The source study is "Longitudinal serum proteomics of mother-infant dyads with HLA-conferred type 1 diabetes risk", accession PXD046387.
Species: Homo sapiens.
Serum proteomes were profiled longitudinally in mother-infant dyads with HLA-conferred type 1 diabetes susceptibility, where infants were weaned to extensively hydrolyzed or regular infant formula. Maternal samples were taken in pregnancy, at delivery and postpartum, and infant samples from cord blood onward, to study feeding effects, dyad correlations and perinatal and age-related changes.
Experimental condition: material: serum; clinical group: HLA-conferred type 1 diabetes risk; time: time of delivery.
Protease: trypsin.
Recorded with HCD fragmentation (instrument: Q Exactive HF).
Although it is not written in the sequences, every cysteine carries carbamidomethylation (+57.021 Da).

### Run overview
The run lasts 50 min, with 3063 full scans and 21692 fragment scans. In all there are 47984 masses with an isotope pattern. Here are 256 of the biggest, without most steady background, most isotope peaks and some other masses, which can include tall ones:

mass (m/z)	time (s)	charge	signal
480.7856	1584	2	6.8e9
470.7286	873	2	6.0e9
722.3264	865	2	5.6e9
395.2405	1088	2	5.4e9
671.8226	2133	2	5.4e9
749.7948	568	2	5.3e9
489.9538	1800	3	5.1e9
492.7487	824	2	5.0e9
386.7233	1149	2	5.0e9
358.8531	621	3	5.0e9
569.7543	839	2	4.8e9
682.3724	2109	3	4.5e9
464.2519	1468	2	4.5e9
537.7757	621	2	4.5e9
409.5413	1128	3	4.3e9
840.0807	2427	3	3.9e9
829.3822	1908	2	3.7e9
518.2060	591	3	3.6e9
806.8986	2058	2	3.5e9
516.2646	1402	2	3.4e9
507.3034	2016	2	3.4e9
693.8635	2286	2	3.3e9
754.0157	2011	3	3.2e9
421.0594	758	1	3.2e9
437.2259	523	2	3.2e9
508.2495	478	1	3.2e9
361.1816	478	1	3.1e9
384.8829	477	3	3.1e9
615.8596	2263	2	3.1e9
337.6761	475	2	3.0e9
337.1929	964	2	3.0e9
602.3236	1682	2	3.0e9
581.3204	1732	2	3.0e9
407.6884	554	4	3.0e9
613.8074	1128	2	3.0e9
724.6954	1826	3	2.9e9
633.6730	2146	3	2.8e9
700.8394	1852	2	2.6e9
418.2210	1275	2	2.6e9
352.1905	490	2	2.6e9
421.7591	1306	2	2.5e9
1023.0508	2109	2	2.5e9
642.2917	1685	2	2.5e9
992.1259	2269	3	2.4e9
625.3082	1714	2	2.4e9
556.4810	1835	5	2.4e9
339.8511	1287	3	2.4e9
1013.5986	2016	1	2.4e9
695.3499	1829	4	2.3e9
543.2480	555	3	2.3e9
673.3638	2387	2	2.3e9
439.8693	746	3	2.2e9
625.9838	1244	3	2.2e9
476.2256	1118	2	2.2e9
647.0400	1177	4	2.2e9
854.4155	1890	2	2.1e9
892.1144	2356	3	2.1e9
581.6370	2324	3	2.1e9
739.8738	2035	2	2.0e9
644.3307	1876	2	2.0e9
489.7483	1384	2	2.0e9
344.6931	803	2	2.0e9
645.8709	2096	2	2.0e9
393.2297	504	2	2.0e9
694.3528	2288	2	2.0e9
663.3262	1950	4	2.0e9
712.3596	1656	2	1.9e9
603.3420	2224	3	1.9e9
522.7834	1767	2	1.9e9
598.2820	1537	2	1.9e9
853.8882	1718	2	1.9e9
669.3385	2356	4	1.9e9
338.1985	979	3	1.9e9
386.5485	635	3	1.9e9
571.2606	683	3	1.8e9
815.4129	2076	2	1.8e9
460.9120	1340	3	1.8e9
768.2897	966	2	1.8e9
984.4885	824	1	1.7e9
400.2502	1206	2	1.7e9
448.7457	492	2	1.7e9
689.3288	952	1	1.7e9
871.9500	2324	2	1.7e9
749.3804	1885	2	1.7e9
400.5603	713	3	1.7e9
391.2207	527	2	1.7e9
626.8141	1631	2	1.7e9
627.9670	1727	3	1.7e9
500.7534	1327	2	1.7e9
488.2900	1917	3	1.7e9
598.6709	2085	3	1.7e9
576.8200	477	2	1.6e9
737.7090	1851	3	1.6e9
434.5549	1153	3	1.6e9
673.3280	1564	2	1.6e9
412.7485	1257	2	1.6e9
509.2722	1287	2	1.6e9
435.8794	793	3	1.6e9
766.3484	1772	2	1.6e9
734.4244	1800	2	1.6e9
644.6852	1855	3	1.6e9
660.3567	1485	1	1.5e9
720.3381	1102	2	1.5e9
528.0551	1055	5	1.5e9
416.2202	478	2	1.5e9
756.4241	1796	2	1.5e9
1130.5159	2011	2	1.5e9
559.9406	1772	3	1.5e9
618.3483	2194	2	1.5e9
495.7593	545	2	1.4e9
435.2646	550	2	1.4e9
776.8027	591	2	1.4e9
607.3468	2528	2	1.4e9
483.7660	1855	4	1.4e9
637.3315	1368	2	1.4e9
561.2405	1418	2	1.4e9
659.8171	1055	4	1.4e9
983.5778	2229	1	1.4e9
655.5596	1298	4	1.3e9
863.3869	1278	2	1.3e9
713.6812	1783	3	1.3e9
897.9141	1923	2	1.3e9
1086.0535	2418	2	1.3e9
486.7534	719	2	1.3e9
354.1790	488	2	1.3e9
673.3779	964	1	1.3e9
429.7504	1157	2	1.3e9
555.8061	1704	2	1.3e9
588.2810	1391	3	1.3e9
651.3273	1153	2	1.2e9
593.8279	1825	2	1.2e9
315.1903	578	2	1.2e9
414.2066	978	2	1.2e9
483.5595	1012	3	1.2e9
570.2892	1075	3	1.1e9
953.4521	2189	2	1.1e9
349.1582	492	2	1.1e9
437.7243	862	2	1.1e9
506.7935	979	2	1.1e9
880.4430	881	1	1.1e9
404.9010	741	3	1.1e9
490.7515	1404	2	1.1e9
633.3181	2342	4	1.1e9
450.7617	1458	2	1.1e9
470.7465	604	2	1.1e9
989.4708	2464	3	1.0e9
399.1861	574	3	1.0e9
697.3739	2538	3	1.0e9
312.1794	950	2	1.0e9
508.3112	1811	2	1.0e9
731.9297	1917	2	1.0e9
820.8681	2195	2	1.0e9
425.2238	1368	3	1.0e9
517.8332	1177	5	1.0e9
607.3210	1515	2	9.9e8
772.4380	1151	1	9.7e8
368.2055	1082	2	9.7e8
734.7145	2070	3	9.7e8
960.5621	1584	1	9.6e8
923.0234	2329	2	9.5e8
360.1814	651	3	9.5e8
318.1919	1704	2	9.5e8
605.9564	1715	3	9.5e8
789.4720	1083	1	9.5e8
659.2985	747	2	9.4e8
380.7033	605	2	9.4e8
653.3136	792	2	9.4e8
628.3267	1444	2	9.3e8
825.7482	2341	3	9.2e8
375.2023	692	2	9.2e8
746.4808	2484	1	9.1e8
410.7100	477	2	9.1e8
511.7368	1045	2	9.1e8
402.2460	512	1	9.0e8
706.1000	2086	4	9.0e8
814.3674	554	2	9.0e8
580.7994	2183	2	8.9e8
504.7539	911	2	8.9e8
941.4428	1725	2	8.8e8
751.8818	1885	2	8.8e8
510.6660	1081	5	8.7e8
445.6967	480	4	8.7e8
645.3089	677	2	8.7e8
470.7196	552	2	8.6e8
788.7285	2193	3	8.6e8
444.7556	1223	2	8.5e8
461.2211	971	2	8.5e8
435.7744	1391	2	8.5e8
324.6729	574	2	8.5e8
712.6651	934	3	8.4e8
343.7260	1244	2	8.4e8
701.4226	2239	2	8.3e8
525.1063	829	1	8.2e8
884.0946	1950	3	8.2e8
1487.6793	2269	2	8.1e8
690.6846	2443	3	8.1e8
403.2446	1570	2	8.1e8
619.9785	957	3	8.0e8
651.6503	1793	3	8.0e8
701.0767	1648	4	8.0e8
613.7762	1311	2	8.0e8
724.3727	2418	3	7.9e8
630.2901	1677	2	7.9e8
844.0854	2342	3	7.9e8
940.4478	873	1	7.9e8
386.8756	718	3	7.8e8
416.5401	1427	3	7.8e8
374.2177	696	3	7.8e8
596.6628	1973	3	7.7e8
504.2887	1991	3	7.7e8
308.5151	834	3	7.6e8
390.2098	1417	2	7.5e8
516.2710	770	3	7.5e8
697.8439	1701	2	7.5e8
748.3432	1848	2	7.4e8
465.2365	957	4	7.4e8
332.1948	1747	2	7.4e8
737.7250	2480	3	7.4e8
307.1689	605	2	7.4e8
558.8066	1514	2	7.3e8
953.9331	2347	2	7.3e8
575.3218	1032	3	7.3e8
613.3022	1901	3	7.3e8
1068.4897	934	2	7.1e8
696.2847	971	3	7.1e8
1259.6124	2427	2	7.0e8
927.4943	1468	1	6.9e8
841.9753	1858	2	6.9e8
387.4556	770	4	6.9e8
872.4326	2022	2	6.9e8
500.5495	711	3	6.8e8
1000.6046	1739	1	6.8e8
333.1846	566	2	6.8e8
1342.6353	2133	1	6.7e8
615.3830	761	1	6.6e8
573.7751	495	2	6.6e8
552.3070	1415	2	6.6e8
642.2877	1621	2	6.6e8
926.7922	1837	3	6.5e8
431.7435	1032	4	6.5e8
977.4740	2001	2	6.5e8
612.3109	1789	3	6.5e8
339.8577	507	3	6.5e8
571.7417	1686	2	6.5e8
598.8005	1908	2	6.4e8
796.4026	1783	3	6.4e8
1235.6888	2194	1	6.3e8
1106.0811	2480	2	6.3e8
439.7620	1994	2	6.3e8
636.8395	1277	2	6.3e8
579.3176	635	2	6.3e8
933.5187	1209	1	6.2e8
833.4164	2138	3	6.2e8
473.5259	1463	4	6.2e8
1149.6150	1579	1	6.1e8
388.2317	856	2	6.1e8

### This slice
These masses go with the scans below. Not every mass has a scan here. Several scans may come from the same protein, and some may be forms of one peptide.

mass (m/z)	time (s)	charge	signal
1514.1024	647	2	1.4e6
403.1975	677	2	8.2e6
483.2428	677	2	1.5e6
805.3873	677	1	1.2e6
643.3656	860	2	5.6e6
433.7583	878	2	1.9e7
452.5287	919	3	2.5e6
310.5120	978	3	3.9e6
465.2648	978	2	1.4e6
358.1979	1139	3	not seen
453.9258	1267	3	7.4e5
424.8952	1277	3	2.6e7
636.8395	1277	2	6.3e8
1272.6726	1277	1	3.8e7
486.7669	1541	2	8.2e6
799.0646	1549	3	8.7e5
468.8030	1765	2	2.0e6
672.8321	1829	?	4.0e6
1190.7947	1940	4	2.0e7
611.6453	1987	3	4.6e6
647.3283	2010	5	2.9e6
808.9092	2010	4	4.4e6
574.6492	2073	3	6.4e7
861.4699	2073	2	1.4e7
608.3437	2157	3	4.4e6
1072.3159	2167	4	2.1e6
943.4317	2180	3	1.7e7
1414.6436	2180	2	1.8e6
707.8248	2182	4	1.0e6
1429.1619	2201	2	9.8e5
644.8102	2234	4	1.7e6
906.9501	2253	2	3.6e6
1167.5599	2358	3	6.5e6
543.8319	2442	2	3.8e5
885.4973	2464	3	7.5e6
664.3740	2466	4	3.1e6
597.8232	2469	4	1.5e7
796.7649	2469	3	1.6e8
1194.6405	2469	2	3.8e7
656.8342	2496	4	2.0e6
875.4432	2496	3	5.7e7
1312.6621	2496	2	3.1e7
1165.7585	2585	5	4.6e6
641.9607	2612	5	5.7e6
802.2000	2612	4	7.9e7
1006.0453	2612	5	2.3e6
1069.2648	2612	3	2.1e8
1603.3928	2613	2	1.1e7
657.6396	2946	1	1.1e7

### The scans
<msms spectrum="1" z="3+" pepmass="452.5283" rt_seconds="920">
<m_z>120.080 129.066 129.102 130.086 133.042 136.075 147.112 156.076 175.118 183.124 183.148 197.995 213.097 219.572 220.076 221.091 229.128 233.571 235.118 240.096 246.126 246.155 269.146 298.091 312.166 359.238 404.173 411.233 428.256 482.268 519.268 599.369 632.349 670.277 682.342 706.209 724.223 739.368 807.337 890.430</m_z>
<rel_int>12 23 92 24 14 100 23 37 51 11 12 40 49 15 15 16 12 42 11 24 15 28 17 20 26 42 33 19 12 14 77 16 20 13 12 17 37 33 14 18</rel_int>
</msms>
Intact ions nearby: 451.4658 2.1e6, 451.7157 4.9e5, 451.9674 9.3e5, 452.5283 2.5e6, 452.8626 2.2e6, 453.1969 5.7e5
Matched peaks: no ion series assigned
Sequences that fit: not identified

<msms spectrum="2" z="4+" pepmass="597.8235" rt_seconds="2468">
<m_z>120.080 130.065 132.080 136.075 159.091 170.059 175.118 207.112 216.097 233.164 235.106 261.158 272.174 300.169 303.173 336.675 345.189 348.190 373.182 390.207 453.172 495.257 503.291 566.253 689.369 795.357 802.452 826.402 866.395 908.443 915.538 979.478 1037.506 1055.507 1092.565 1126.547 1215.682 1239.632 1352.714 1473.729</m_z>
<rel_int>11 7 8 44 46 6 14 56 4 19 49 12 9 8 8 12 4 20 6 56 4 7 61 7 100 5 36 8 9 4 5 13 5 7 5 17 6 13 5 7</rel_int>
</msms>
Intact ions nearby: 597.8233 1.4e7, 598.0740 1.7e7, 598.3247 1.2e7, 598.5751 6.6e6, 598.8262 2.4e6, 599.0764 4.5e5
Matched peaks:
175.118	y1 +R
303.173	y2 +Q
390.207	y3 +S
503.291	y4 +L
689.369	y5 +W
345.189	y5²⁺
802.452	y6 +I
915.538	y7 +L
1215.682	y10 +TQA
235.106	b2 +AY
348.190	b3 +I
495.257	b4 +F
1473.729	b13
373.182	y3-NH3
336.675	y5-NH3²⁺
207.112	a2
216.097	internal SQ
233.164	internal IF-CO
261.158	internal IF
272.174	internal IW-CO
300.169	internal IW
453.172	internal DEAH
120.080	Imm-F
136.075	Imm-Y
159.091	Imm-W
Sequences that fit: {"AYIFIDEAHITQALIWLSQR": "99%"}
Protein: Alpha-2-macroglobulin (A2M, P01023)

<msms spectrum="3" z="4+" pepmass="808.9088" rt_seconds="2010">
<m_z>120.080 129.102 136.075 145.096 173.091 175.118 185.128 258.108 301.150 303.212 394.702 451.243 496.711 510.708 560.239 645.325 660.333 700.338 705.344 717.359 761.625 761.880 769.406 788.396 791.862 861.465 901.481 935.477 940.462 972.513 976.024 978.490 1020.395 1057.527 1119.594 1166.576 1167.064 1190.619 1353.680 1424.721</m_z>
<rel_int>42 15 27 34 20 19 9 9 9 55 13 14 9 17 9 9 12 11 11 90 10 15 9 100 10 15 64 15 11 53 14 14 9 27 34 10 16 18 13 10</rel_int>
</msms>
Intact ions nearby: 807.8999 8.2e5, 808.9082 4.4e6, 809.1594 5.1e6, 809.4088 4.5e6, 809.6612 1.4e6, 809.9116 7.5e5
Matched peaks:
175.118	y1 +R
303.212	y2 +K
660.333	y5 +NQD
717.359	y6 +G
788.396	y7 +A
394.702	y7²⁺
901.481	y8 +L
451.243	y8²⁺
972.513	y9 +A
1119.594	y10 +F
1190.619	y11 +A
1353.680	y12 +Y
1424.721	y13 +A
769.406	y14²⁺ +L
861.465	y16²⁺ +AL
173.091	b2 +TA
301.150	b3 +Q
510.708	b10²⁺
560.239	b11²⁺ +V
791.862	b15²⁺
940.462	b18²⁺ +LLA
705.344	b20³⁺ +YA
1166.576	b22²⁺ +FA
700.338	y6-NH3
145.096	a2
185.128	internal AL
258.108	internal QE
120.080	Imm-F
136.075	Imm-Y
Sequences that fit: {"TAQEGDHGSHVYTKALLAYAFALAGNQDKR": "99%"}
Protein: Alpha-2-macroglobulin (A2M, P01023)

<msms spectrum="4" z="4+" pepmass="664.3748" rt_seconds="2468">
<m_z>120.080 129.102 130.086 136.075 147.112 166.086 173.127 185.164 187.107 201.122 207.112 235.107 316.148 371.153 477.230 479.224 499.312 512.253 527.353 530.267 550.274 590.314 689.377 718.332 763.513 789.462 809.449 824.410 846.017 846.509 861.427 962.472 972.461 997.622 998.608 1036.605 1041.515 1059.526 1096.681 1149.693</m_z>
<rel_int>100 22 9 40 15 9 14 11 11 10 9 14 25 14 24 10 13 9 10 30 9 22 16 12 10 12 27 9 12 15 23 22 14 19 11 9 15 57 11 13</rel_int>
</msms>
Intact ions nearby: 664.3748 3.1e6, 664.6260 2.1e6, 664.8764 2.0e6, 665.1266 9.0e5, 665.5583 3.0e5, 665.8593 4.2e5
Matched peaks:
147.112	y1 +K
477.230	y5
590.314	y6 +I
689.377	y7 +V
861.427	y9 +GD
962.472	y10 +T
1059.526	y11 +P
530.267	y11²⁺
316.148	b3 +SDI
1036.605	b10
1149.693	b11 +I
129.102	y1-H2O
130.086	y1-NH3
201.122	y2-NH3
1041.515	y11-H2O
207.112	internal YA-CO
235.107	internal YA
371.153	internal PTGD
136.075	Imm-Y
Sequences that fit: {"SDIAPVARLLIYAVLPTGDVIGDSAK": "90%"}
Protein: Alpha-2-macroglobulin (A2M, P01023)

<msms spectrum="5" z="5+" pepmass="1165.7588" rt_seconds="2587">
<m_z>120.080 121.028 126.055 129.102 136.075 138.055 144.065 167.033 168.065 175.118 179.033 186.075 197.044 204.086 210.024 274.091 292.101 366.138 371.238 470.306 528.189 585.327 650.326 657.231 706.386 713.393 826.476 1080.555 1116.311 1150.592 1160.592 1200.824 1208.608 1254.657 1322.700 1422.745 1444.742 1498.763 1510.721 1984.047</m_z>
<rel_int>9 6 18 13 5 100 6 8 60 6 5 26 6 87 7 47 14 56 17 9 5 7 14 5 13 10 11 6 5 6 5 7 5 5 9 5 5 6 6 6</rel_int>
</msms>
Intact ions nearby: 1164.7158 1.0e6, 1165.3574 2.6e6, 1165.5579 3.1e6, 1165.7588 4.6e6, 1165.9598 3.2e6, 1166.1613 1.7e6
Matched peaks: no ion series assigned
Sequences that fit: unassigned

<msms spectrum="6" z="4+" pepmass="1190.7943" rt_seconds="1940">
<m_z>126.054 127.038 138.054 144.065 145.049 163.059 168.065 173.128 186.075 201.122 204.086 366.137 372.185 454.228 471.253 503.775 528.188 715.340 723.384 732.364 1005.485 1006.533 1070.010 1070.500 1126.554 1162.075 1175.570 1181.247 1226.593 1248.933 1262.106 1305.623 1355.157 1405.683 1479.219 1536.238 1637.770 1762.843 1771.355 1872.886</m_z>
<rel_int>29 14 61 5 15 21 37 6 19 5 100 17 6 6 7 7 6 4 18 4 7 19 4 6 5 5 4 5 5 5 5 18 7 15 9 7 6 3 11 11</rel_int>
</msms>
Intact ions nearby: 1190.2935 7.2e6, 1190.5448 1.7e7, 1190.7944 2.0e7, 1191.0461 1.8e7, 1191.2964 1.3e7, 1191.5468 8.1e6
Matched peaks:
723.384	y6
1006.533	y9 +PSV
503.775	y9²⁺
1005.485	y18²⁺
1070.010	y19²⁺ +E
1126.554	y20²⁺ +L
1162.075	y21²⁺ +A
1226.593	y22²⁺ +E
1262.106	y23²⁺ +A
1305.623	y24²⁺ +S
1355.157	y25²⁺ +V
1405.683	y26²⁺ +T
1479.219	y27²⁺ +F
1536.238	y28²⁺ +N
201.122	b2 +SL
372.185	b4 +GN
471.253	b5 +V
732.364	b7 +NF
454.228	b5-NH3
715.340	b7-NH3
173.128	a2
138.054	HexNAc fragment
144.065	HexNAc fragment
168.065	HexNAc-2H2O
186.075	HexNAc-H2O
204.086	HexNAc
366.137	HexHexNAc
528.188	Hex2HexNAc
1181.247	Y0³⁺
1248.933	Y1³⁺
1771.355	Y0²⁺
1872.886	Y1²⁺
Sequences that fit: {"SLGNVNFTVSAEALESQELCGTEVPSVPEHGRK plus an N-glycan near 1216 Da; its composition is open, taking the precursor as the M+2 isotope peak": "90%"}
Protein: Alpha-2-macroglobulin (A2M, P01023)

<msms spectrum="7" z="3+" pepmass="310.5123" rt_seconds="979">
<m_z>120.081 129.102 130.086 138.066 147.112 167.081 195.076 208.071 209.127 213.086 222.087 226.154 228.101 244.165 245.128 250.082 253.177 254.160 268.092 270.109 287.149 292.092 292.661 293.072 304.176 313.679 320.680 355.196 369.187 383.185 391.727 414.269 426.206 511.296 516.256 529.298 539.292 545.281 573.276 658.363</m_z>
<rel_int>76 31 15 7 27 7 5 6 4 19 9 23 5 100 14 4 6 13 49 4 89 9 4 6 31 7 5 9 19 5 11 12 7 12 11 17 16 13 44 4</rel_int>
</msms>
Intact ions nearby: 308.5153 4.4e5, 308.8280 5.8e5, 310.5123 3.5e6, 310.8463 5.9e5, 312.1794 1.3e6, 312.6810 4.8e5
Matched peaks:
147.112	y1 +K
244.165	y2 +P
414.269	y4 +GL
529.298	y5 +D
313.679	y6²⁺ +P
391.727	y7²⁺ +R
304.176	b2 +FR
516.256	b4 +PD
573.276	b5 +G
129.102	y1-H2O
130.086	y1-NH3
226.154	y2-H2O
287.149	b2-NH3
545.281	a5
213.086	internal PD
254.160	internal RP
270.109	internal PDG
369.187	internal RPD
426.206	internal RPDG
120.081	Imm-F
Sequences that fit: {"FRPDGLPK": "99%"}
Protein: Serum amyloid A-4 protein (SAA4, P35542)

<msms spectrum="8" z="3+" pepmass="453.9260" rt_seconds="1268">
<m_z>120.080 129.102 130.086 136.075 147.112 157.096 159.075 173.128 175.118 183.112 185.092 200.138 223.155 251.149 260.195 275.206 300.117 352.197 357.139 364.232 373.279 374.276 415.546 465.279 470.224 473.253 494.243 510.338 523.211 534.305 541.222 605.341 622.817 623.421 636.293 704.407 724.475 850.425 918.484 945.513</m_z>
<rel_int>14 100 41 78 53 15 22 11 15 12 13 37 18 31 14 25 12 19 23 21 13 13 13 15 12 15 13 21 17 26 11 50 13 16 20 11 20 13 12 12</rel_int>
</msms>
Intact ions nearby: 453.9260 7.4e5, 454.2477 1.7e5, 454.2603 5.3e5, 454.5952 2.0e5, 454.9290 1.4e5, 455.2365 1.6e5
Matched peaks:
147.112	y1 +K
260.195	y2 +I
373.279	y3 +I
510.338	y4 +H
623.421	y5 +L
724.475	y6 +T
636.293	b6
850.425	b8 +TL
494.243	b9²⁺ +H
129.102	y1-H2O
130.086	y1-NH3
352.197	internal TLH
364.232	internal LHI
465.279	internal TLHI
136.075	Imm-Y
Sequences that fit: {"KDAGTYTLHIIK": "99%"}
Protein: Pregnancy-specific beta-1-glycoprotein 9 (PSG9, Q00887)

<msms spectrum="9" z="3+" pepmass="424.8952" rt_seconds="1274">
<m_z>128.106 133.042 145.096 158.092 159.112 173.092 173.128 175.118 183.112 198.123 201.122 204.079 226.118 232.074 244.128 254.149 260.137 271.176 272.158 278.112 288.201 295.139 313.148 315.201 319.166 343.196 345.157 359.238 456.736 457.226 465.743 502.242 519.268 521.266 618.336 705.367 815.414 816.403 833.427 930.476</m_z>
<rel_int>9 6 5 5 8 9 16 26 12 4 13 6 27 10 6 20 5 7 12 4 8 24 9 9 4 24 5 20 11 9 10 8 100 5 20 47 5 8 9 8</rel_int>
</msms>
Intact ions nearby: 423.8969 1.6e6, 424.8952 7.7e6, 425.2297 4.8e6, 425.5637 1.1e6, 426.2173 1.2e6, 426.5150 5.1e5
Matched peaks:
175.118	y1 +R
288.201	y2 +L
359.238	y3 +A
519.268	y4 +C
260.137	y4²⁺
618.336	y5 +V
705.367	y6 +S
833.427	y7 +Q
930.476	y8 +P
465.743	y8²⁺
201.122	b2 +VT
272.158	b3 +A
343.196	b4 +A
158.092	y1-NH3
271.176	y2-NH3
502.242	y4-NH3
815.414	y7-H2O
816.403	y7-NH3
456.736	y8-H2O²⁺
457.226	y8-NH3²⁺
183.112	b2-H2O
254.149	b3-H2O
173.128	a2
315.201	a4
145.096	internal TA-CO
173.092	internal TA
198.123	internal PQ-CO
204.079	internal CA-CO
226.118	internal PQ
232.074	internal CA
244.128	internal TAA
295.139	internal PQS-H2O
313.148	internal PQS
345.157	internal CAL
133.042	Imm-C(cam)
Sequences that fit: {"VTAAPQSVCALR": "99%"}
Protein: Alpha-2-macroglobulin (A2M, P01023)

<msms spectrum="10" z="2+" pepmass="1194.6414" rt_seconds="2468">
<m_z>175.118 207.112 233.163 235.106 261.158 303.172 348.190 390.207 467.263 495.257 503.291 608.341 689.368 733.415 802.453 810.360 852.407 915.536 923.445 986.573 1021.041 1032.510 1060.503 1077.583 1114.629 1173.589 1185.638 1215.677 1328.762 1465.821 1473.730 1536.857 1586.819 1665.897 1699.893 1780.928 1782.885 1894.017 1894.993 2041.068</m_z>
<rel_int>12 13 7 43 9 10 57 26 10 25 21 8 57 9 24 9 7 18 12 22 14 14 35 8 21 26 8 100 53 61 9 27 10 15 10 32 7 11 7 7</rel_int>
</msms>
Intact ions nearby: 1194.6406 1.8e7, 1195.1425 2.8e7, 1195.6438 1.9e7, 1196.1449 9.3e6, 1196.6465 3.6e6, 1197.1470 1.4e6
The same neutral mass as scan 2, in a different charge state and at about the same time. The peaks in common include scan 2's y1, y2, y3, y4, y5, y6, y7 and y10.
Matched peaks:
175.118	y1 +R
303.172	y2 +Q
390.207	y3 +S
503.291	y4 +L
689.368	y5 +W
802.453	y6 +I
915.536	y7 +L
986.573	y8 +A
1114.629	y9 +Q
1215.677	y10 +T
1328.762	y11 +I
1465.821	y12 +H
733.415	y12²⁺
1536.857	y13 +A
1665.897	y14 +E
1780.928	y15 +D
1894.017	y16 +I
2041.068	y17 +F
1021.041	y17²⁺
1077.583	y18²⁺ +I
235.106	b2 +AY
348.190	b3 +I
495.257	b4 +F
608.341	b5 +I
852.407	b7 +DE
923.445	b8 +A
1060.503	b9 +H
1173.589	b10 +I
1473.730	b13 +TQA
1586.819	b14 +L
1699.893	b15 +I
207.112	a2
467.263	a4
1032.510	a9
1185.638	precursor-H2O²⁺
233.163	internal IF-CO
261.158	internal IF
Sequences that fit: {"AYIFIDEAHITQALIWLSQR": "99%"}
Protein: Alpha-2-macroglobulin (A2M, P01023)

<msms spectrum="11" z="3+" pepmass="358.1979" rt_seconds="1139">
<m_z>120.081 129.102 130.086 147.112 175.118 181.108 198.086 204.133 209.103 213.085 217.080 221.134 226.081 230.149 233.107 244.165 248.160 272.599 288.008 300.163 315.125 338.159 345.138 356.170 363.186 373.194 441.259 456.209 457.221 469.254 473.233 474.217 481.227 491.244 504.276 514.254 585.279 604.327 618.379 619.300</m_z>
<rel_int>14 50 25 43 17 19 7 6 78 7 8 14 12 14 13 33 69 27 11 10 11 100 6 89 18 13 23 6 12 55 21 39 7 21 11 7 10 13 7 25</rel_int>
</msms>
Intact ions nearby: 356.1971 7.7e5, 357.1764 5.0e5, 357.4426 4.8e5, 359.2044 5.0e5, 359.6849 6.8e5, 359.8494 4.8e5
Matched peaks:
147.112	y1 +K
248.160	y2 +T
363.186	y3 +D
491.244	y4 +Q
604.327	y5 +L
209.103	b2 +HA
356.170	b3 +F
469.254	b4 +I
129.102	y1-H2O
130.086	y1-NH3
230.149	y2-H2O
473.233	y4-H2O
474.217	y4-NH3
338.159	b3-H2O
181.108	a2
441.259	a4
217.080	internal DT
345.138	internal QDT
120.081	Imm-F
Sequences that fit: {"HAFILQDTK": "99%"}
Protein: Complement C2 (C2, P06681)

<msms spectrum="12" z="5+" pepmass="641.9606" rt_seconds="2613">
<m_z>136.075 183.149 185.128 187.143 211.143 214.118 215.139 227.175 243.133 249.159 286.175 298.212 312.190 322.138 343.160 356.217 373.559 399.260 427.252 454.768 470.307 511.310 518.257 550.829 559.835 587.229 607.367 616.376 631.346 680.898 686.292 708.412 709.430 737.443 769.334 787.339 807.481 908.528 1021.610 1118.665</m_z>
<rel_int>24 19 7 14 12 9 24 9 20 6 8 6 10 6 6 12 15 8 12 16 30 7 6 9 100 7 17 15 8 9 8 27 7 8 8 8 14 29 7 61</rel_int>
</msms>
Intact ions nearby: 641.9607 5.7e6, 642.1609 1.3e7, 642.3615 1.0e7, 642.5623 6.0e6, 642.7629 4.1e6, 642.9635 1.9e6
Matched peaks:
470.307	y4
607.367	y5 +H
708.412	y6 +T
807.481	y7 +V
908.528	y8 +T
454.768	y8²⁺
1021.610	y9 +L
511.310	y9²⁺
1118.665	y10 +P
559.835	y10²⁺
373.559	y10³⁺
616.376	y11²⁺ +I
680.898	y12²⁺ +E
737.443	y13²⁺ +L
214.118	b3 +GGV
343.160	b4 +E
587.229	b6 +DE
686.292	b7 +V
787.339	b8 +T
550.829	y10-H2O²⁺
769.334	b8-H2O
183.149	internal IP-CO
185.128	internal IA
187.143	internal TL-CO
211.143	internal IP
215.139	internal TL
227.175	internal LL
243.133	internal LE
286.175	internal TIA
298.212	internal IAL
312.190	internal PLT
322.138	internal SAY
356.217	internal LLE
399.260	internal ITIA
427.252	internal ALLE
136.075	Imm-Y
Sequences that fit: {"GGVEDEVTLSAYITIALLEIPLTVTHPVVR": "99%"}
Protein: Alpha-2-macroglobulin (A2M, P01023)

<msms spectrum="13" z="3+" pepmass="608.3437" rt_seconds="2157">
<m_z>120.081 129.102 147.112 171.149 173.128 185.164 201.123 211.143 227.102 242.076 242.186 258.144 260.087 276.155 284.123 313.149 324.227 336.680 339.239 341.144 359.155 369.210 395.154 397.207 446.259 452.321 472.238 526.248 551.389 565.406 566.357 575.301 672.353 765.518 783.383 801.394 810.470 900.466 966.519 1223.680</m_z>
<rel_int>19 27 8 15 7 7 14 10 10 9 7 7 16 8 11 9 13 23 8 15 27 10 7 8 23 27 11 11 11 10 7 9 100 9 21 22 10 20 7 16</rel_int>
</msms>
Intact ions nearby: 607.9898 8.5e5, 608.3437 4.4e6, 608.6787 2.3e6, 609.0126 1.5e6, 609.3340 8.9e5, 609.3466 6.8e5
Matched peaks:
147.112	y1 +K
276.155	y2 +E
446.259	y4 +GL
575.301	y5 +E
672.353	y6 +P
336.680	y6²⁺
801.394	y7 +E
900.466	y8 +V
1223.680	y11 +PLL
260.087	b2 +[Carbamyl]-DT
359.155	b3 +V
472.238	b4 +I
810.470	b7 +KPL
129.102	y1-H2O
258.144	y2-H2O
783.383	y7-H2O
242.076	b2-H2O
341.144	b3-H2O
173.128	internal TV-CO
201.123	internal TV
211.143	internal PL
227.102	internal EP
242.186	internal IK
284.123	internal PEG
324.227	internal PLL
339.239	internal IKP
397.207	internal PEGL
452.321	internal IKPL
526.248	internal PEGLE
Sequences that fit: {"[Carbamyl]-DTVIKPLLVEPEGLEK": "90%"}
Protein: Alpha-2-macroglobulin (A2M, P01023)

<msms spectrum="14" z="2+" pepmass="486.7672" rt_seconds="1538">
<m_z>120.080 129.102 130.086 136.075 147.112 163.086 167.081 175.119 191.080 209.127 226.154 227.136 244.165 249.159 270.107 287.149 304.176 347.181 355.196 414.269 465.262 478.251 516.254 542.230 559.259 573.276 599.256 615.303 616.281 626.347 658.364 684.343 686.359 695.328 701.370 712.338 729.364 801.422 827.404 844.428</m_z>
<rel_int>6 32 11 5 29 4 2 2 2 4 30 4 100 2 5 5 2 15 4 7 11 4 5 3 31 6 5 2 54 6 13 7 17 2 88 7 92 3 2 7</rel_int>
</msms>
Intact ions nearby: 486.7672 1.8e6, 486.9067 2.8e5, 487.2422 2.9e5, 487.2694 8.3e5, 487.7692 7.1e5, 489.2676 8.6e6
Against scan 7, the neutral mass is about 43.00 Da heavier. Recurring here: that scan's y1, y2 and y4. Shifted by that mass: scan 7's b2 to 347.181, b4 to 559.259, b5 to 616.281.
Matched peaks:
147.112	y1 +K
244.165	y2 +P
414.269	y4 +GL
626.347	y6 +PD
191.080	b1 +[Carbamyl]-F
347.181	b2 +R
559.259	b4 +PD
616.281	b5 +G
729.364	b6 +L
129.102	y1-H2O
130.086	y1-NH3
226.154	y2-H2O
227.136	y2-NH3
542.230	b4-NH3
599.256	b5-NH3
712.338	b6-NH3
163.086	a1
701.370	a6
478.251	precursor-NH3²⁺
270.107	internal PDG
120.080	Imm-F
Sequences that fit: {"[Carbamyl]-FRPDGLPK": "90%"}
Protein: Serum amyloid A-4 protein (SAA4, P35542)

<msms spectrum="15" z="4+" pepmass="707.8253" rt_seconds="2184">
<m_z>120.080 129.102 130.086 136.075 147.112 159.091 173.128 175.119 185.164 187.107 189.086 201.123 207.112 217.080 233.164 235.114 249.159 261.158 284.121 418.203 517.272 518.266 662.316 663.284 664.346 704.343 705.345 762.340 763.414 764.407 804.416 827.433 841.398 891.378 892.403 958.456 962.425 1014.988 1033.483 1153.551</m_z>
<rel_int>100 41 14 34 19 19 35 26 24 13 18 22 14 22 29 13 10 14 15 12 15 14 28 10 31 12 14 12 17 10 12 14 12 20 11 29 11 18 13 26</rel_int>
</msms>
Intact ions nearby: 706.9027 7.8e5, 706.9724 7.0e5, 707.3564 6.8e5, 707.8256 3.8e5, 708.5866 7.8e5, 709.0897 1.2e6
Matched peaks:
175.119	y1 +R
418.203	y4 +AGD
517.272	y5 +V
664.346	y6 +F
763.414	y7 +V
663.284	b5
762.340	b6 +V
891.378	b7 +E
962.425	b8 +A
120.080	Imm-F
Sequences that fit: {"REDFDVEAADSAGNCLDSLVFVAGDR": "90%"}
Protein: Complement C1s subcomponent (C1S, P09871)

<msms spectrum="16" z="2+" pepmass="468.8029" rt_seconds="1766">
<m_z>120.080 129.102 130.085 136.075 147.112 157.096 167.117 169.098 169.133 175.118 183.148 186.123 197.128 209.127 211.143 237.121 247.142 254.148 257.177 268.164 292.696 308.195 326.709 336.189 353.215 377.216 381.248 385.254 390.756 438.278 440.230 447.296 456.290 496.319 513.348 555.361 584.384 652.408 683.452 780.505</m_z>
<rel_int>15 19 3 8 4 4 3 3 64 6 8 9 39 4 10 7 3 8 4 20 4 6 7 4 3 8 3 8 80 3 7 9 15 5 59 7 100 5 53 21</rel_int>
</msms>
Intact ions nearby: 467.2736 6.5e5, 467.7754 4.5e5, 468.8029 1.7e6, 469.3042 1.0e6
Matched peaks:
147.112	y1 +K
513.348	y4 +PLR
257.177	y4²⁺
584.384	y5 +A
292.696	y5²⁺
683.452	y6 +V
780.505	y7 +P
390.756	y7²⁺
157.096	b1 +[Carbamyl]-L
254.148	b2 +P
353.215	b3 +V
130.085	y1-NH3
496.319	y4-NH3
129.102	a1
169.098	internal AP
169.133	internal PV-CO
183.148	internal PL-CO
197.128	internal PV
211.143	internal PL
268.164	internal PVA
381.248	internal VAPL
438.278	internal APLR
Sequences that fit: {"[Carbamyl]-LPVAPLRK": "80%", "none of these": "20%"}
Protein: Complement C1s subcomponent (C1S, P09871), if the peptide is right

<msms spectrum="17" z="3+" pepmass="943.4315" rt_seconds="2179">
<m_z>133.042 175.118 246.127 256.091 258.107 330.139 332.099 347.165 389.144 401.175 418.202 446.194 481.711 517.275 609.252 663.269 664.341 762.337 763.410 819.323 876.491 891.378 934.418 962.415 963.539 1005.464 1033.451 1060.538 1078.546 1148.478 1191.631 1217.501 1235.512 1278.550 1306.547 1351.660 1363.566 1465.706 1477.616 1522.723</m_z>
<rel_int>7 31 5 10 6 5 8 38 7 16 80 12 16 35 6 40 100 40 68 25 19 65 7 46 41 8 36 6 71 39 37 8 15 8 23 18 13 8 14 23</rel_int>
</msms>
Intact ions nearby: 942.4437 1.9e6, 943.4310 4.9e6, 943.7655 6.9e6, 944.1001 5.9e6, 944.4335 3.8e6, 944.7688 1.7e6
The same neutral mass as scan 15, in a different charge state and at about the same time. Recurring here: that scan's b6, b7, b8, y1, y4, y5, y6 and y7.
Matched peaks:
175.118	y1 +R
347.165	y3 +GD
418.202	y4 +A
517.275	y5 +V
664.341	y6 +F
763.410	y7 +V
876.491	y8 +L
1078.546	y10 +DS
1191.631	y11 +L
1351.660	y12 +C
1465.706	y13 +N
1522.723	y14 +G
401.175	b3 +RED
663.269	b5 +FD
762.337	b6 +V
891.378	b7 +E
446.194	b7²⁺
962.415	b8 +A
481.711	b8²⁺
1033.451	b9 +A
1148.478	b10 +D
1235.512	b11 +S
1306.547	b12 +A
1363.566	b13 +G
1477.616	b14 +N
819.323	b15²⁺ +C
330.139	y3-NH3
1060.538	y10-H2O
1217.501	b11-H2O
609.252	b11-H2O²⁺
934.418	a8
1005.464	a9
1278.550	a12
258.107	internal AAD
332.099	internal GNC
389.144	internal CLD
133.042	Imm-C(cam)
Sequences that fit: {"REDFDVEAADSAGNCLDSLVFVAGDR": "99%"}
Protein: Complement C1s subcomponent (C1S, P09871)

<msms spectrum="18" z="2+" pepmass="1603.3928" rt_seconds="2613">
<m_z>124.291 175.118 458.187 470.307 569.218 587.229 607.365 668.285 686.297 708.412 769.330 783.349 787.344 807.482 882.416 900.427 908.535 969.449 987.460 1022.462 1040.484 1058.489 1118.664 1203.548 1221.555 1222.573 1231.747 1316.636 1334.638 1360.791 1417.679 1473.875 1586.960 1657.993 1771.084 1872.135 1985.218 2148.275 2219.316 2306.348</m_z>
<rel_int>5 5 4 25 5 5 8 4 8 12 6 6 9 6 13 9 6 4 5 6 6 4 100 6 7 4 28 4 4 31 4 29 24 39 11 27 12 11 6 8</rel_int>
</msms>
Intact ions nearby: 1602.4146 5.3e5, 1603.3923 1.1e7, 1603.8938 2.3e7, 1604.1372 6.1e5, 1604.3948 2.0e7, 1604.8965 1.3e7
The same neutral mass as scan 12, in a different charge state and at about the same time. Shared peaks include that scan's b7, b8, y4, y5, y6, y7, y8 and y10.
Matched peaks:
175.118	y1 +R
470.307	y4 +PVV
607.365	y5 +H
708.412	y6 +T
807.482	y7 +V
908.535	y8 +T
1118.664	y10 +PL
1231.747	y11 +I
1360.791	y12 +E
1473.875	y13 +L
1586.960	y14 +L
1657.993	y15 +A
1771.084	y16 +I
1872.135	y17 +T
1985.218	y18 +I
2148.275	y19 +Y
2219.316	y20 +A
2306.348	y21 +S
458.187	b5
587.229	b6 +E
686.297	b7 +V
787.344	b8 +T
900.427	b9 +L
987.460	b10 +S
1058.489	b11 +A
1221.555	b12 +Y
1334.638	b13 +I
569.218	b6-H2O
668.285	b7-H2O
769.330	b8-H2O
882.416	b9-H2O
969.449	b10-H2O
1040.484	b11-H2O
1203.548	b12-H2O
1316.636	b13-H2O
1417.679	b14-H2O
Sequences that fit: {"GGVEDEVTLSAYITIALLEIPLTVTHPVVR": "99%"}
Protein: Alpha-2-macroglobulin (A2M, P01023)

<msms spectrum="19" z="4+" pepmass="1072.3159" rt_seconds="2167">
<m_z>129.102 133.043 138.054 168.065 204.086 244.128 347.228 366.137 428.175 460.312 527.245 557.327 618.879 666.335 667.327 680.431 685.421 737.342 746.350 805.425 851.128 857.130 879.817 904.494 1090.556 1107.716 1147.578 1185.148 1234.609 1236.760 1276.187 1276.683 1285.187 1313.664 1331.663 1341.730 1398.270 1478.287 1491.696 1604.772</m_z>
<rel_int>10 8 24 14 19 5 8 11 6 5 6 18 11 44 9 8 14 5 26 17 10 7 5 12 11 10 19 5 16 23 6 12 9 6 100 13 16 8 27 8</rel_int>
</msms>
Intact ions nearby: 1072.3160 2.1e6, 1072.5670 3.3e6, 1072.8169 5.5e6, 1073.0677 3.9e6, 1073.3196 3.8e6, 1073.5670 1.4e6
Matched peaks:
347.228	y3 +SLK
460.312	y4 +L
805.425	y7 +SEE
904.494	y8 +V
1090.556	y10 +GE
1147.578	y11 +G
1234.609	y12 +S
1331.663	y13 +P
666.335	y13²⁺
1491.696	y14 +C
746.350	y14²⁺
1604.772	y15 +L
244.128	b2 +KD
557.327	b5 +TVI
685.421	b6 +K
1107.716	b10
1236.760	b11 +E
618.879	b11²⁺
1285.187	b23²⁺
857.130	b23³⁺
1341.730	b24²⁺ +L
1398.270	b25²⁺ +L
1478.287	b26²⁺ +C
129.102	y1-H2O
1313.664	y13-H2O
737.342	y14-H2O²⁺
1276.187	b23-H2O²⁺
1276.683	b23-NH3²⁺
428.175	internal PSGGE
527.245	internal PSGGEV
133.043	Imm-C(cam)
Sequences that fit: {"KDTVIKPLLVEPEGLEKETTFNSLLCPSGGEVSEELSLK": "90%"}
Protein: Alpha-2-macroglobulin (A2M, P01023)

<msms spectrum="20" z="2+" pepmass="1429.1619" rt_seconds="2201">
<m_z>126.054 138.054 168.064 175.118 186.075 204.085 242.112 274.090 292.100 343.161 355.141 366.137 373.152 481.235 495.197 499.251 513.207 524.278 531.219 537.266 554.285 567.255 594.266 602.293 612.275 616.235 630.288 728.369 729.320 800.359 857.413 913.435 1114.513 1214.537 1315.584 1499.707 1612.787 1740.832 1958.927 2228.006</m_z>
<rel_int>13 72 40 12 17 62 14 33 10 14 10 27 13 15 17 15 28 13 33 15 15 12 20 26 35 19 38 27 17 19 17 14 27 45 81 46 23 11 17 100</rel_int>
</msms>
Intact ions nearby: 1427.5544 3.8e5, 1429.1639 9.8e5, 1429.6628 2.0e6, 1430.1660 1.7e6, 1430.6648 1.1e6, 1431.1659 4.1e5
Matched peaks:
175.118	y1 +R
524.278	y4 +FTT
728.369	y6 +GF
857.413	y7 +E
1214.537	y11
1315.584	y12 +T
1499.707	y14 +AI
1612.787	y15 +L
1740.832	y16 +Q
1958.927	y18 +SM
2228.006	y21 +PGD
1114.513	y21²⁺
373.152	b4
531.219	b6 +SA
630.288	b7 +V
355.141	b4-H2O
513.207	b6-H2O
612.275	b7-H2O
602.293	a7
242.112	internal GPS
343.161	internal PSSA
616.235	internal PGDSMQ
Sequences that fit: {"MGPSSAVPGDSMQLAITGGNEEGFFTTR": "90%"}
Protein: Isoform C of Fibulin-1 (FBLN1, P23142-4)

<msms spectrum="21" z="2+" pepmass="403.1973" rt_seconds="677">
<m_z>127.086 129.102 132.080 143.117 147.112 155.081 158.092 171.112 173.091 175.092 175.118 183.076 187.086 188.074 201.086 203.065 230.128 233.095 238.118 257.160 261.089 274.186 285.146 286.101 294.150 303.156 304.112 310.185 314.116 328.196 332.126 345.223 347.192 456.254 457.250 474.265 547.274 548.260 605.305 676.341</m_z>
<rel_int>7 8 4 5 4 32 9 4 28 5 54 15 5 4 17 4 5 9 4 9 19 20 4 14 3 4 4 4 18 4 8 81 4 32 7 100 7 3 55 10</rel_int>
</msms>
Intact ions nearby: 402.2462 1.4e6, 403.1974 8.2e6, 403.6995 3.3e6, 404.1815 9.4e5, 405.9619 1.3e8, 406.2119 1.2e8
Matched peaks:
175.118	y1 +R
274.186	y2 +V
345.223	y3 +A
474.265	y4 +E
605.305	y5 +M
303.156	y5²⁺
676.341	y6 +A
201.086	b2 +EA
332.126	b3 +M
158.092	y1-NH3
257.160	y2-NH3
328.196	y3-NH3
456.254	y4-H2O
294.150	y5-H2O²⁺
183.076	b2-H2O
314.116	b3-H2O
173.091	a2
143.117	internal AV-CO
171.112	internal AV
233.095	internal ME-CO
261.089	internal ME
Sequences that fit: {"EAMEAVR": "99%"}
Protein: Pregnancy-specific beta-1-glycoprotein 9 (PSG9, Q00887)

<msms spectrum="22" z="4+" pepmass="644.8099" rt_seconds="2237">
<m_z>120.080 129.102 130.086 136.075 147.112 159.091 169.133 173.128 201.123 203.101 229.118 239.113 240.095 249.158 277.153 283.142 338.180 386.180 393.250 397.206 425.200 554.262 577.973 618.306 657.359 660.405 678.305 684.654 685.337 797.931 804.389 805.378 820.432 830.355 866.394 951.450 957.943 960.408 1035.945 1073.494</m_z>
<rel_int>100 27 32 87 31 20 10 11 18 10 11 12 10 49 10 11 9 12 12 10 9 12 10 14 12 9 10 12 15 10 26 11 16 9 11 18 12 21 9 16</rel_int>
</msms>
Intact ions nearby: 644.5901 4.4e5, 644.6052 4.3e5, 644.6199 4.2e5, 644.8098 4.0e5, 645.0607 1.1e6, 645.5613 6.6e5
Matched peaks:
147.112	y1 +K
393.250	y3 +FV
960.408	y7
1073.494	y8 +L
957.943	y15²⁺
684.654	y16³⁺ +H
277.153	b2 +LY
129.102	y1-H2O
130.086	y1-NH3
249.158	a2
173.128	internal LS-CO
201.123	internal LS
229.118	internal DL
239.113	internal TH
338.180	internal LSH
386.180	internal FTH
120.080	Imm-F
136.075	Imm-Y
Sequences that fit: {"LYFTHFDLELSHLCEYDFVK": "90%"}
Protein: Mannan-binding lectin serine protease 2 (MASP2, O00187)

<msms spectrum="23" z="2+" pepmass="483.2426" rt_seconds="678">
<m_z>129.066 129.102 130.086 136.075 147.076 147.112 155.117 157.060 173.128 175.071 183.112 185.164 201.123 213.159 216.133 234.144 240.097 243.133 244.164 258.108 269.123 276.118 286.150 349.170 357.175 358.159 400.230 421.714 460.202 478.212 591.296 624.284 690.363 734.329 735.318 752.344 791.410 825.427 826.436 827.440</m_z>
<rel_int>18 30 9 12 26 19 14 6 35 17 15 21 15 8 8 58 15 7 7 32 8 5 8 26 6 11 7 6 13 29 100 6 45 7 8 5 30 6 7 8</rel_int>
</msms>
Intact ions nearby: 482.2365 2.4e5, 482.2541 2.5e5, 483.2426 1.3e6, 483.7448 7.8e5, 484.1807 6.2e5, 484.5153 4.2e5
Matched peaks:
147.112	y1 +K
234.144	y2 +S
349.170	y3 +D
478.212	y4 +E
591.296	y5 +L
690.363	y6 +V
791.410	y7 +T
175.071	b2 +SS
276.118	b3 +T
129.102	y1-H2O
130.086	y1-NH3
216.133	y2-H2O
460.202	y4-H2O
157.060	b2-H2O
258.108	b3-H2O
357.175	b4-H2O
147.076	a2
173.128	internal TV-CO
183.112	internal TV-H2O
185.164	internal VL-CO
201.123	internal TV
213.159	internal VL
243.133	internal LE
358.159	internal LED
Sequences that fit: {"SSTVLEDSK": "99%"}
Protein: Serum amyloid A-4 protein (SAA4, P35542)

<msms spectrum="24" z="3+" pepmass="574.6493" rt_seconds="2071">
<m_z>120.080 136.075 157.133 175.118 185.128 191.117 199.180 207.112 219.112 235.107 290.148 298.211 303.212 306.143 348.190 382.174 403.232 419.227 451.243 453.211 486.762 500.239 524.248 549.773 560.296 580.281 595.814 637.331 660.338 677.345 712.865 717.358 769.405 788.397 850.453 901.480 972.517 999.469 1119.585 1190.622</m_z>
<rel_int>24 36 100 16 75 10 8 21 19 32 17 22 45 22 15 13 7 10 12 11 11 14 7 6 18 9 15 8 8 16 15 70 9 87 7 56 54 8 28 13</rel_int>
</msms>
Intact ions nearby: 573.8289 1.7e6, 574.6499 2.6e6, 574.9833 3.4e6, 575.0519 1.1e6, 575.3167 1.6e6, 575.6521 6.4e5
Compared with scan 3, the neutral mass is about 1510.68 Da lighter. Recurring here: that scan's y6, y7, y8, y8²⁺, y9, y10, y11 and y14²⁺.
Matched peaks:
175.118	y1 +R
303.212	y2 +K
660.338	y5 +NQD
717.358	y6 +G
788.397	y7 +A
901.480	y8 +L
451.243	y8²⁺
972.517	y9 +A
486.762	y9²⁺
1119.585	y10 +F
560.296	y10²⁺
1190.622	y11 +A
595.814	y11²⁺
677.345	y12²⁺ +Y
712.865	y13²⁺ +A
769.405	y14²⁺ +L
185.128	b2 +AL
298.211	b3 +L
157.133	a2
191.117	internal AF-CO
207.112	internal AY-CO
219.112	internal AF
235.107	internal AY
290.148	internal AFA
306.143	internal AYA
348.190	internal LAY
382.174	internal YAF
403.232	internal AFAL
419.227	internal LAYA
453.211	internal AYAF
120.080	Imm-F
136.075	Imm-Y
Sequences that fit: {"ALLAYAFALAGNQDKR": "99%"}
Protein: Alpha-2-macroglobulin (A2M, P01023)

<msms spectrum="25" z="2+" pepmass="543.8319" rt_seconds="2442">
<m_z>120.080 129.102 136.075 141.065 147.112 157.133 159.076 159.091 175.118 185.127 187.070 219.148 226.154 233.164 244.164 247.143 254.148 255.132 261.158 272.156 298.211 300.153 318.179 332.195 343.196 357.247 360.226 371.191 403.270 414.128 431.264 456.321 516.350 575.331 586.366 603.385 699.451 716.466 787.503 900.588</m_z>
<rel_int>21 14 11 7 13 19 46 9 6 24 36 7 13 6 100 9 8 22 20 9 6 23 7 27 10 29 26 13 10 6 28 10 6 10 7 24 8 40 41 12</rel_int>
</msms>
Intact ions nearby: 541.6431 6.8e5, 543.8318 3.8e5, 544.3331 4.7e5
Matched peaks:
147.112	y1 +K
244.164	y2 +P
357.247	y3 +L
456.321	y4 +V
603.385	y5 +F
716.466	y6 +L
787.503	y7 +A
900.588	y8 +L
187.070	b2 +N[Deamidated]A
300.153	b3 +L
371.191	b4 +A
129.102	y1-H2O
226.154	y2-H2O
159.076	a2
272.156	a3
343.196	a4
157.133	internal AL-CO
185.127	internal AL
219.148	internal FV-CO
233.164	internal LF-CO
247.143	internal FV
261.158	internal LF
298.211	internal LAL
332.195	internal ALF
360.226	internal LFV
431.264	internal ALFV
120.080	Imm-F
Sequences that fit: {"N[Deamidated]ALALFVLPK": "98%"}
Protein: Thyroxine-binding globulin (SERPINA7, P05543)

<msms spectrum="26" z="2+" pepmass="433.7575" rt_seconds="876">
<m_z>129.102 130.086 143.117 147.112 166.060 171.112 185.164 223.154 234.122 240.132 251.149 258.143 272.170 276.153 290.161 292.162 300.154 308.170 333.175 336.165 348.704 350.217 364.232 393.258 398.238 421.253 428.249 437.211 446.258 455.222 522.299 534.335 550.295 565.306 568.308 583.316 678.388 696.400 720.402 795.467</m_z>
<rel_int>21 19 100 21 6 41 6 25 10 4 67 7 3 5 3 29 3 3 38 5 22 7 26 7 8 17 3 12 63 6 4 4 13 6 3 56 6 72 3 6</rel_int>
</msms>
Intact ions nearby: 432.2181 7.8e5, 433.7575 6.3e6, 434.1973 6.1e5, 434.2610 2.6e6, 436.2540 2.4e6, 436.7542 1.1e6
Matched peaks:
147.112	y1 +K
276.153	y2 +E
333.175	y3 +G
446.258	y4 +I
583.316	y5 +H
292.162	y5²⁺
696.400	y6 +L
348.704	y6²⁺
795.467	y7 +V
398.238	y7²⁺
171.112	b2 +AV
421.253	b4 +LH
534.335	b5 +I
720.402	b7 +GE
129.102	y1-H2O
130.086	y1-NH3
258.143	y2-H2O
428.249	y4-H2O
565.306	y5-H2O
678.388	y6-H2O
143.117	a2
393.258	a4
223.154	internal LH-CO
251.149	internal LH
300.154	internal IGE
308.170	internal HIG
350.217	internal VLH
364.232	internal LHI
437.211	internal HIGE
Sequences that fit: {"AVLHIGEK": "99%"}
Protein: Thyroxine-binding globulin (SERPINA7, P05543)

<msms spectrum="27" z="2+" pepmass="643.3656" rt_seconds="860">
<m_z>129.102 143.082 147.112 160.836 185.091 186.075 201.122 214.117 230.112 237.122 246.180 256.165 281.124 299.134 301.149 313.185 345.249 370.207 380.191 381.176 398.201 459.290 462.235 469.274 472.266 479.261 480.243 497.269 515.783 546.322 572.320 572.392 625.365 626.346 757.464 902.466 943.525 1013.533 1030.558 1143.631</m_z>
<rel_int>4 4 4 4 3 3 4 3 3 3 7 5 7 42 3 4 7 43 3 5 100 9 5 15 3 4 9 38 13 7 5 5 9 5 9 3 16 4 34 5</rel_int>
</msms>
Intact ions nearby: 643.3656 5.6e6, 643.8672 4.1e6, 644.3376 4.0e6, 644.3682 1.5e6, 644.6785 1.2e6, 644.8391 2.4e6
Matched peaks:
147.112	y1 +K
1030.558	y9
515.783	y9²⁺
572.320	y10²⁺ +L
143.082	b1 +[Carbamyl]-V
256.165	b2 +L
370.207	b3 +N
129.102	y1-H2O
1013.533	y9-NH3
313.185	internal NVV
Sequences that fit: {"[Carbamyl]-VLNTEANVVRK": "40%", "none of these": "60%"}
Protein: Sulfhydryl oxidase 1 (QSOX1, O00391), if the peptide is right

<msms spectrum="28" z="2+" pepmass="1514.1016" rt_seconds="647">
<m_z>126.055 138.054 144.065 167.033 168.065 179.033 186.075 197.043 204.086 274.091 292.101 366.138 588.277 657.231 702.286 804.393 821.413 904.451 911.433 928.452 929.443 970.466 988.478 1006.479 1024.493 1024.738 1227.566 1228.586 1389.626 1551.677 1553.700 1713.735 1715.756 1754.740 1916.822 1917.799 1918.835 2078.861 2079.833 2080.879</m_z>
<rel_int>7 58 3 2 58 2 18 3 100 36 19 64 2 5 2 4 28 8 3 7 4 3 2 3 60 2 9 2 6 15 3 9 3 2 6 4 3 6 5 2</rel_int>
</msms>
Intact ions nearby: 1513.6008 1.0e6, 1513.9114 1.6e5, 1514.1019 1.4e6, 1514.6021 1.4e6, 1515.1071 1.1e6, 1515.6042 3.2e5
Matched peaks: no ion series assigned
Sequences that fit: no reliable match

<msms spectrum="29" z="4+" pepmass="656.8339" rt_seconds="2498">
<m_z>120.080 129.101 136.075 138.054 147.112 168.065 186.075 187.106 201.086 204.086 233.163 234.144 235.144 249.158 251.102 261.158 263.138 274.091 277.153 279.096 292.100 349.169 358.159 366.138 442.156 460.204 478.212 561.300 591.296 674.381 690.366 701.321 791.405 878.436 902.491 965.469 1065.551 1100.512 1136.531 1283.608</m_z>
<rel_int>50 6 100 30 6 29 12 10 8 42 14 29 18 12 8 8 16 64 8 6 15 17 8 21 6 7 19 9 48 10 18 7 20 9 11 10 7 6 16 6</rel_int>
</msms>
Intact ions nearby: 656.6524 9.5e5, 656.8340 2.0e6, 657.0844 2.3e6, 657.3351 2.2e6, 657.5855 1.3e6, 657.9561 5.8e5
Matched peaks:
147.112	y1 +K
234.144	y2 +S
349.169	y3 +D
478.212	y4 +E
591.296	y5 +L
690.366	y6 +V
791.405	y7 +T
878.436	y8 +S
965.469	y9 +S
1136.531	y11 +GN
1283.608	y12 +F
263.138	b2 +VY
561.300	b5 +LQG
674.381	b6 +L
902.491	b8 +ID
129.101	y1-H2O
460.204	y4-H2O
235.144	a2
233.163	internal LF-CO
249.158	internal YL-CO
261.158	internal LF
277.153	internal YL
358.159	internal LED
120.080	Imm-F
136.075	Imm-Y
Sequences that fit: {"VYLQGLIDCYLFGNSSTVLEDSK with an M+3 precursor": "90%"}
Protein: Serum amyloid A-4 protein (SAA4, P35542)

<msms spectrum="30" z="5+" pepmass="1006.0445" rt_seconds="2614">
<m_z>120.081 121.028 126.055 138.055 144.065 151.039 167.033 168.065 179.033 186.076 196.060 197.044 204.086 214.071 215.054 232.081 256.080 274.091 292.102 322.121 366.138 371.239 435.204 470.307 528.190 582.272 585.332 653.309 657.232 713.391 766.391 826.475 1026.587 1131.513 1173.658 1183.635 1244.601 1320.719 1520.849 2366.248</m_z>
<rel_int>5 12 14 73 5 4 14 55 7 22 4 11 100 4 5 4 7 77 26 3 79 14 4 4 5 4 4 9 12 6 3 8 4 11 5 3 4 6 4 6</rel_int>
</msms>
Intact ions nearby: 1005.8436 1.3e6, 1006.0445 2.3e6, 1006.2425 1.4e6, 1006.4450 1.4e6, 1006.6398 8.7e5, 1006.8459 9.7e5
Matched peaks: no ion series assigned
Sequences that fit: no confident match

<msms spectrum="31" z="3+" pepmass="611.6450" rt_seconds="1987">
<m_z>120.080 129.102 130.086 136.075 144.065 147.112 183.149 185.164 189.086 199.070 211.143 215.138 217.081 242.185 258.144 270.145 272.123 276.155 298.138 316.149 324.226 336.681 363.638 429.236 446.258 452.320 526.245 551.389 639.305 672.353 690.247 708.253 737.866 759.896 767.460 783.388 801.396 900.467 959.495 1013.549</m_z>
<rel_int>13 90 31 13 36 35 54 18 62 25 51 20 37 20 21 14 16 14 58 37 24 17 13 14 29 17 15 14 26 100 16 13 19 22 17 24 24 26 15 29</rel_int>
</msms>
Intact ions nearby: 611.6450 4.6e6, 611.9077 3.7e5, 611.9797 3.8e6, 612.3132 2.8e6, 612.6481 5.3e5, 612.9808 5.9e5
Matched peaks: no ion series assigned
Sequences that fit: unassigned

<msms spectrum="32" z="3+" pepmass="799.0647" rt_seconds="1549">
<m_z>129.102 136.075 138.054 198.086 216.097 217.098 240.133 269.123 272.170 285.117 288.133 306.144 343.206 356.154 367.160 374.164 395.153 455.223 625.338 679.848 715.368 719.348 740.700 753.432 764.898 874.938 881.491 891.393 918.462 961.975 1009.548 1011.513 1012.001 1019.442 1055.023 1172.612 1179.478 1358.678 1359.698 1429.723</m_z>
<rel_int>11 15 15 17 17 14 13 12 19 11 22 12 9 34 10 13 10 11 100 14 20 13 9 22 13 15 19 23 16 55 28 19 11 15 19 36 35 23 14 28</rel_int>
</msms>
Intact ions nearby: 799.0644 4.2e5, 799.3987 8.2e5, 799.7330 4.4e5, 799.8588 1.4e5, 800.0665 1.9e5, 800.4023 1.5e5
Matched peaks: no ion series assigned
Sequences that fit: unidentified

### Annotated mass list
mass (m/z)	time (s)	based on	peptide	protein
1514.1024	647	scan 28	not assigned	-
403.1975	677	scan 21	EAMEAVR	PSG9
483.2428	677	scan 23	SSTVLEDSK	SAA4
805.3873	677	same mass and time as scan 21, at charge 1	EAMEAVR	PSG9
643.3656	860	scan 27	[Carbamyl]-VLNTEANVVRK (only a guess)	QSOX1, if the peptide is right
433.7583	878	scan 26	AVLHIGEK	SERPINA7
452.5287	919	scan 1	not assigned	-
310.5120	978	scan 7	FRPDGLPK	SAA4
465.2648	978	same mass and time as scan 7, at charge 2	FRPDGLPK	SAA4
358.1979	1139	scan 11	HAFILQDTK	C2
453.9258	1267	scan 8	KDAGTYTLHIIK	PSG9
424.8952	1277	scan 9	VTAAPQSVCALR	A2M
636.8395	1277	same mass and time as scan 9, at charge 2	VTAAPQSVCALR	A2M
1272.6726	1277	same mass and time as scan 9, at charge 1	VTAAPQSVCALR	A2M
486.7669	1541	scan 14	[Carbamyl]-FRPDGLPK	SAA4
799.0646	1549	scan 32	not assigned	-
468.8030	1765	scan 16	[Carbamyl]-LPVAPLRK (uncertain)	C1S, if the peptide is right
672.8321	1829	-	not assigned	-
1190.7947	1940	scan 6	SLGNVNFTVSAEALESQELCGTEVPSVPEHGRK with an N-glycan of about 1216 Da, composition not settled, taking the precursor as the M+2 isotope peak	A2M
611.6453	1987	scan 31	not assigned	-
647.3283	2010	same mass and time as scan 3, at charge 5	TAQEGDHGSHVYTKALLAYAFALAGNQDKR	A2M
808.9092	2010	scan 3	TAQEGDHGSHVYTKALLAYAFALAGNQDKR	A2M
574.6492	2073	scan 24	ALLAYAFALAGNQDKR	A2M
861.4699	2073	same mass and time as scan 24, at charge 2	ALLAYAFALAGNQDKR	A2M
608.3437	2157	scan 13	[Carbamyl]-DTVIKPLLVEPEGLEK	A2M
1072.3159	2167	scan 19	KDTVIKPLLVEPEGLEKETTFNSLLCPSGGEVSEELSLK	A2M
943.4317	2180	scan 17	REDFDVEAADSAGNCLDSLVFVAGDR	C1S
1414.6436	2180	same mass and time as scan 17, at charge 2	REDFDVEAADSAGNCLDSLVFVAGDR	C1S
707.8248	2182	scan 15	REDFDVEAADSAGNCLDSLVFVAGDR	C1S
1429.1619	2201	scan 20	MGPSSAVPGDSMQLAITGGNEEGFFTTR	FBLN1
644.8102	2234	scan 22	LYFTHFDLELSHLCEYDFVK	MASP2
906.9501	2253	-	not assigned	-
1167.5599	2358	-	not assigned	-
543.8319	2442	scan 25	N[Deamidated]ALALFVLPK	SERPINA7
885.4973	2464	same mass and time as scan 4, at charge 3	SDIAPVARLLIYAVLPTGDVIGDSAK	A2M
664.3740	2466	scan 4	SDIAPVARLLIYAVLPTGDVIGDSAK	A2M
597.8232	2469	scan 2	AYIFIDEAHITQALIWLSQR	A2M
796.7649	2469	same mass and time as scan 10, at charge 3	AYIFIDEAHITQALIWLSQR	A2M
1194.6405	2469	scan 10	AYIFIDEAHITQALIWLSQR	A2M
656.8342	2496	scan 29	VYLQGLIDCYLFGNSSTVLEDSK with an M+3 precursor	SAA4
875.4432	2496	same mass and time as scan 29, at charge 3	VYLQGLIDCYLFGNSSTVLEDSK with an M+3 precursor	SAA4
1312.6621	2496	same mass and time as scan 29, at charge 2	VYLQGLIDCYLFGNSSTVLEDSK with an M+3 precursor	SAA4
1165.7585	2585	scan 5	not assigned	-
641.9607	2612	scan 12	GGVEDEVTLSAYITIALLEIPLTVTHPVVR	A2M
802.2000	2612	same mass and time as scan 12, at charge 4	GGVEDEVTLSAYITIALLEIPLTVTHPVVR	A2M
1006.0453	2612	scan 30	not assigned	-
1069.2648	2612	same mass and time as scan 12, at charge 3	GGVEDEVTLSAYITIALLEIPLTVTHPVVR	A2M
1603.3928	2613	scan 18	GGVEDEVTLSAYITIALLEIPLTVTHPVVR	A2M
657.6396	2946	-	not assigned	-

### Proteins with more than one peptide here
- Scans 2, 3, 4, 6, 9, 10, 12, 13, 18, 19 and 24: 9 peptides of Alpha-2-macroglobulin (A2M, P01023). These scans cover residues 532-557, 587-598, 864-934, 1054-1073, 1093-1122 and 1134-1163 of its 1474 residues.
- Scans 7, 14, 23 and 29: 3 peptides of Serum amyloid A-4 protein (SAA4, P35542). These scans cover residues 81-103 and 121-128 of its 130 residues.
- Scans 8 and 21: 2 peptides of Pregnancy-specific beta-1-glycoprotein 9 (PSG9, Q00887). These scans cover residues 115-126 and 160-166 of its 426 residues.
- Scans 25 and 26: 2 peptides of Thyroxine-binding globulin (SERPINA7, P05543). These scans cover residues 264-273 and 353-360 of its 415 residues.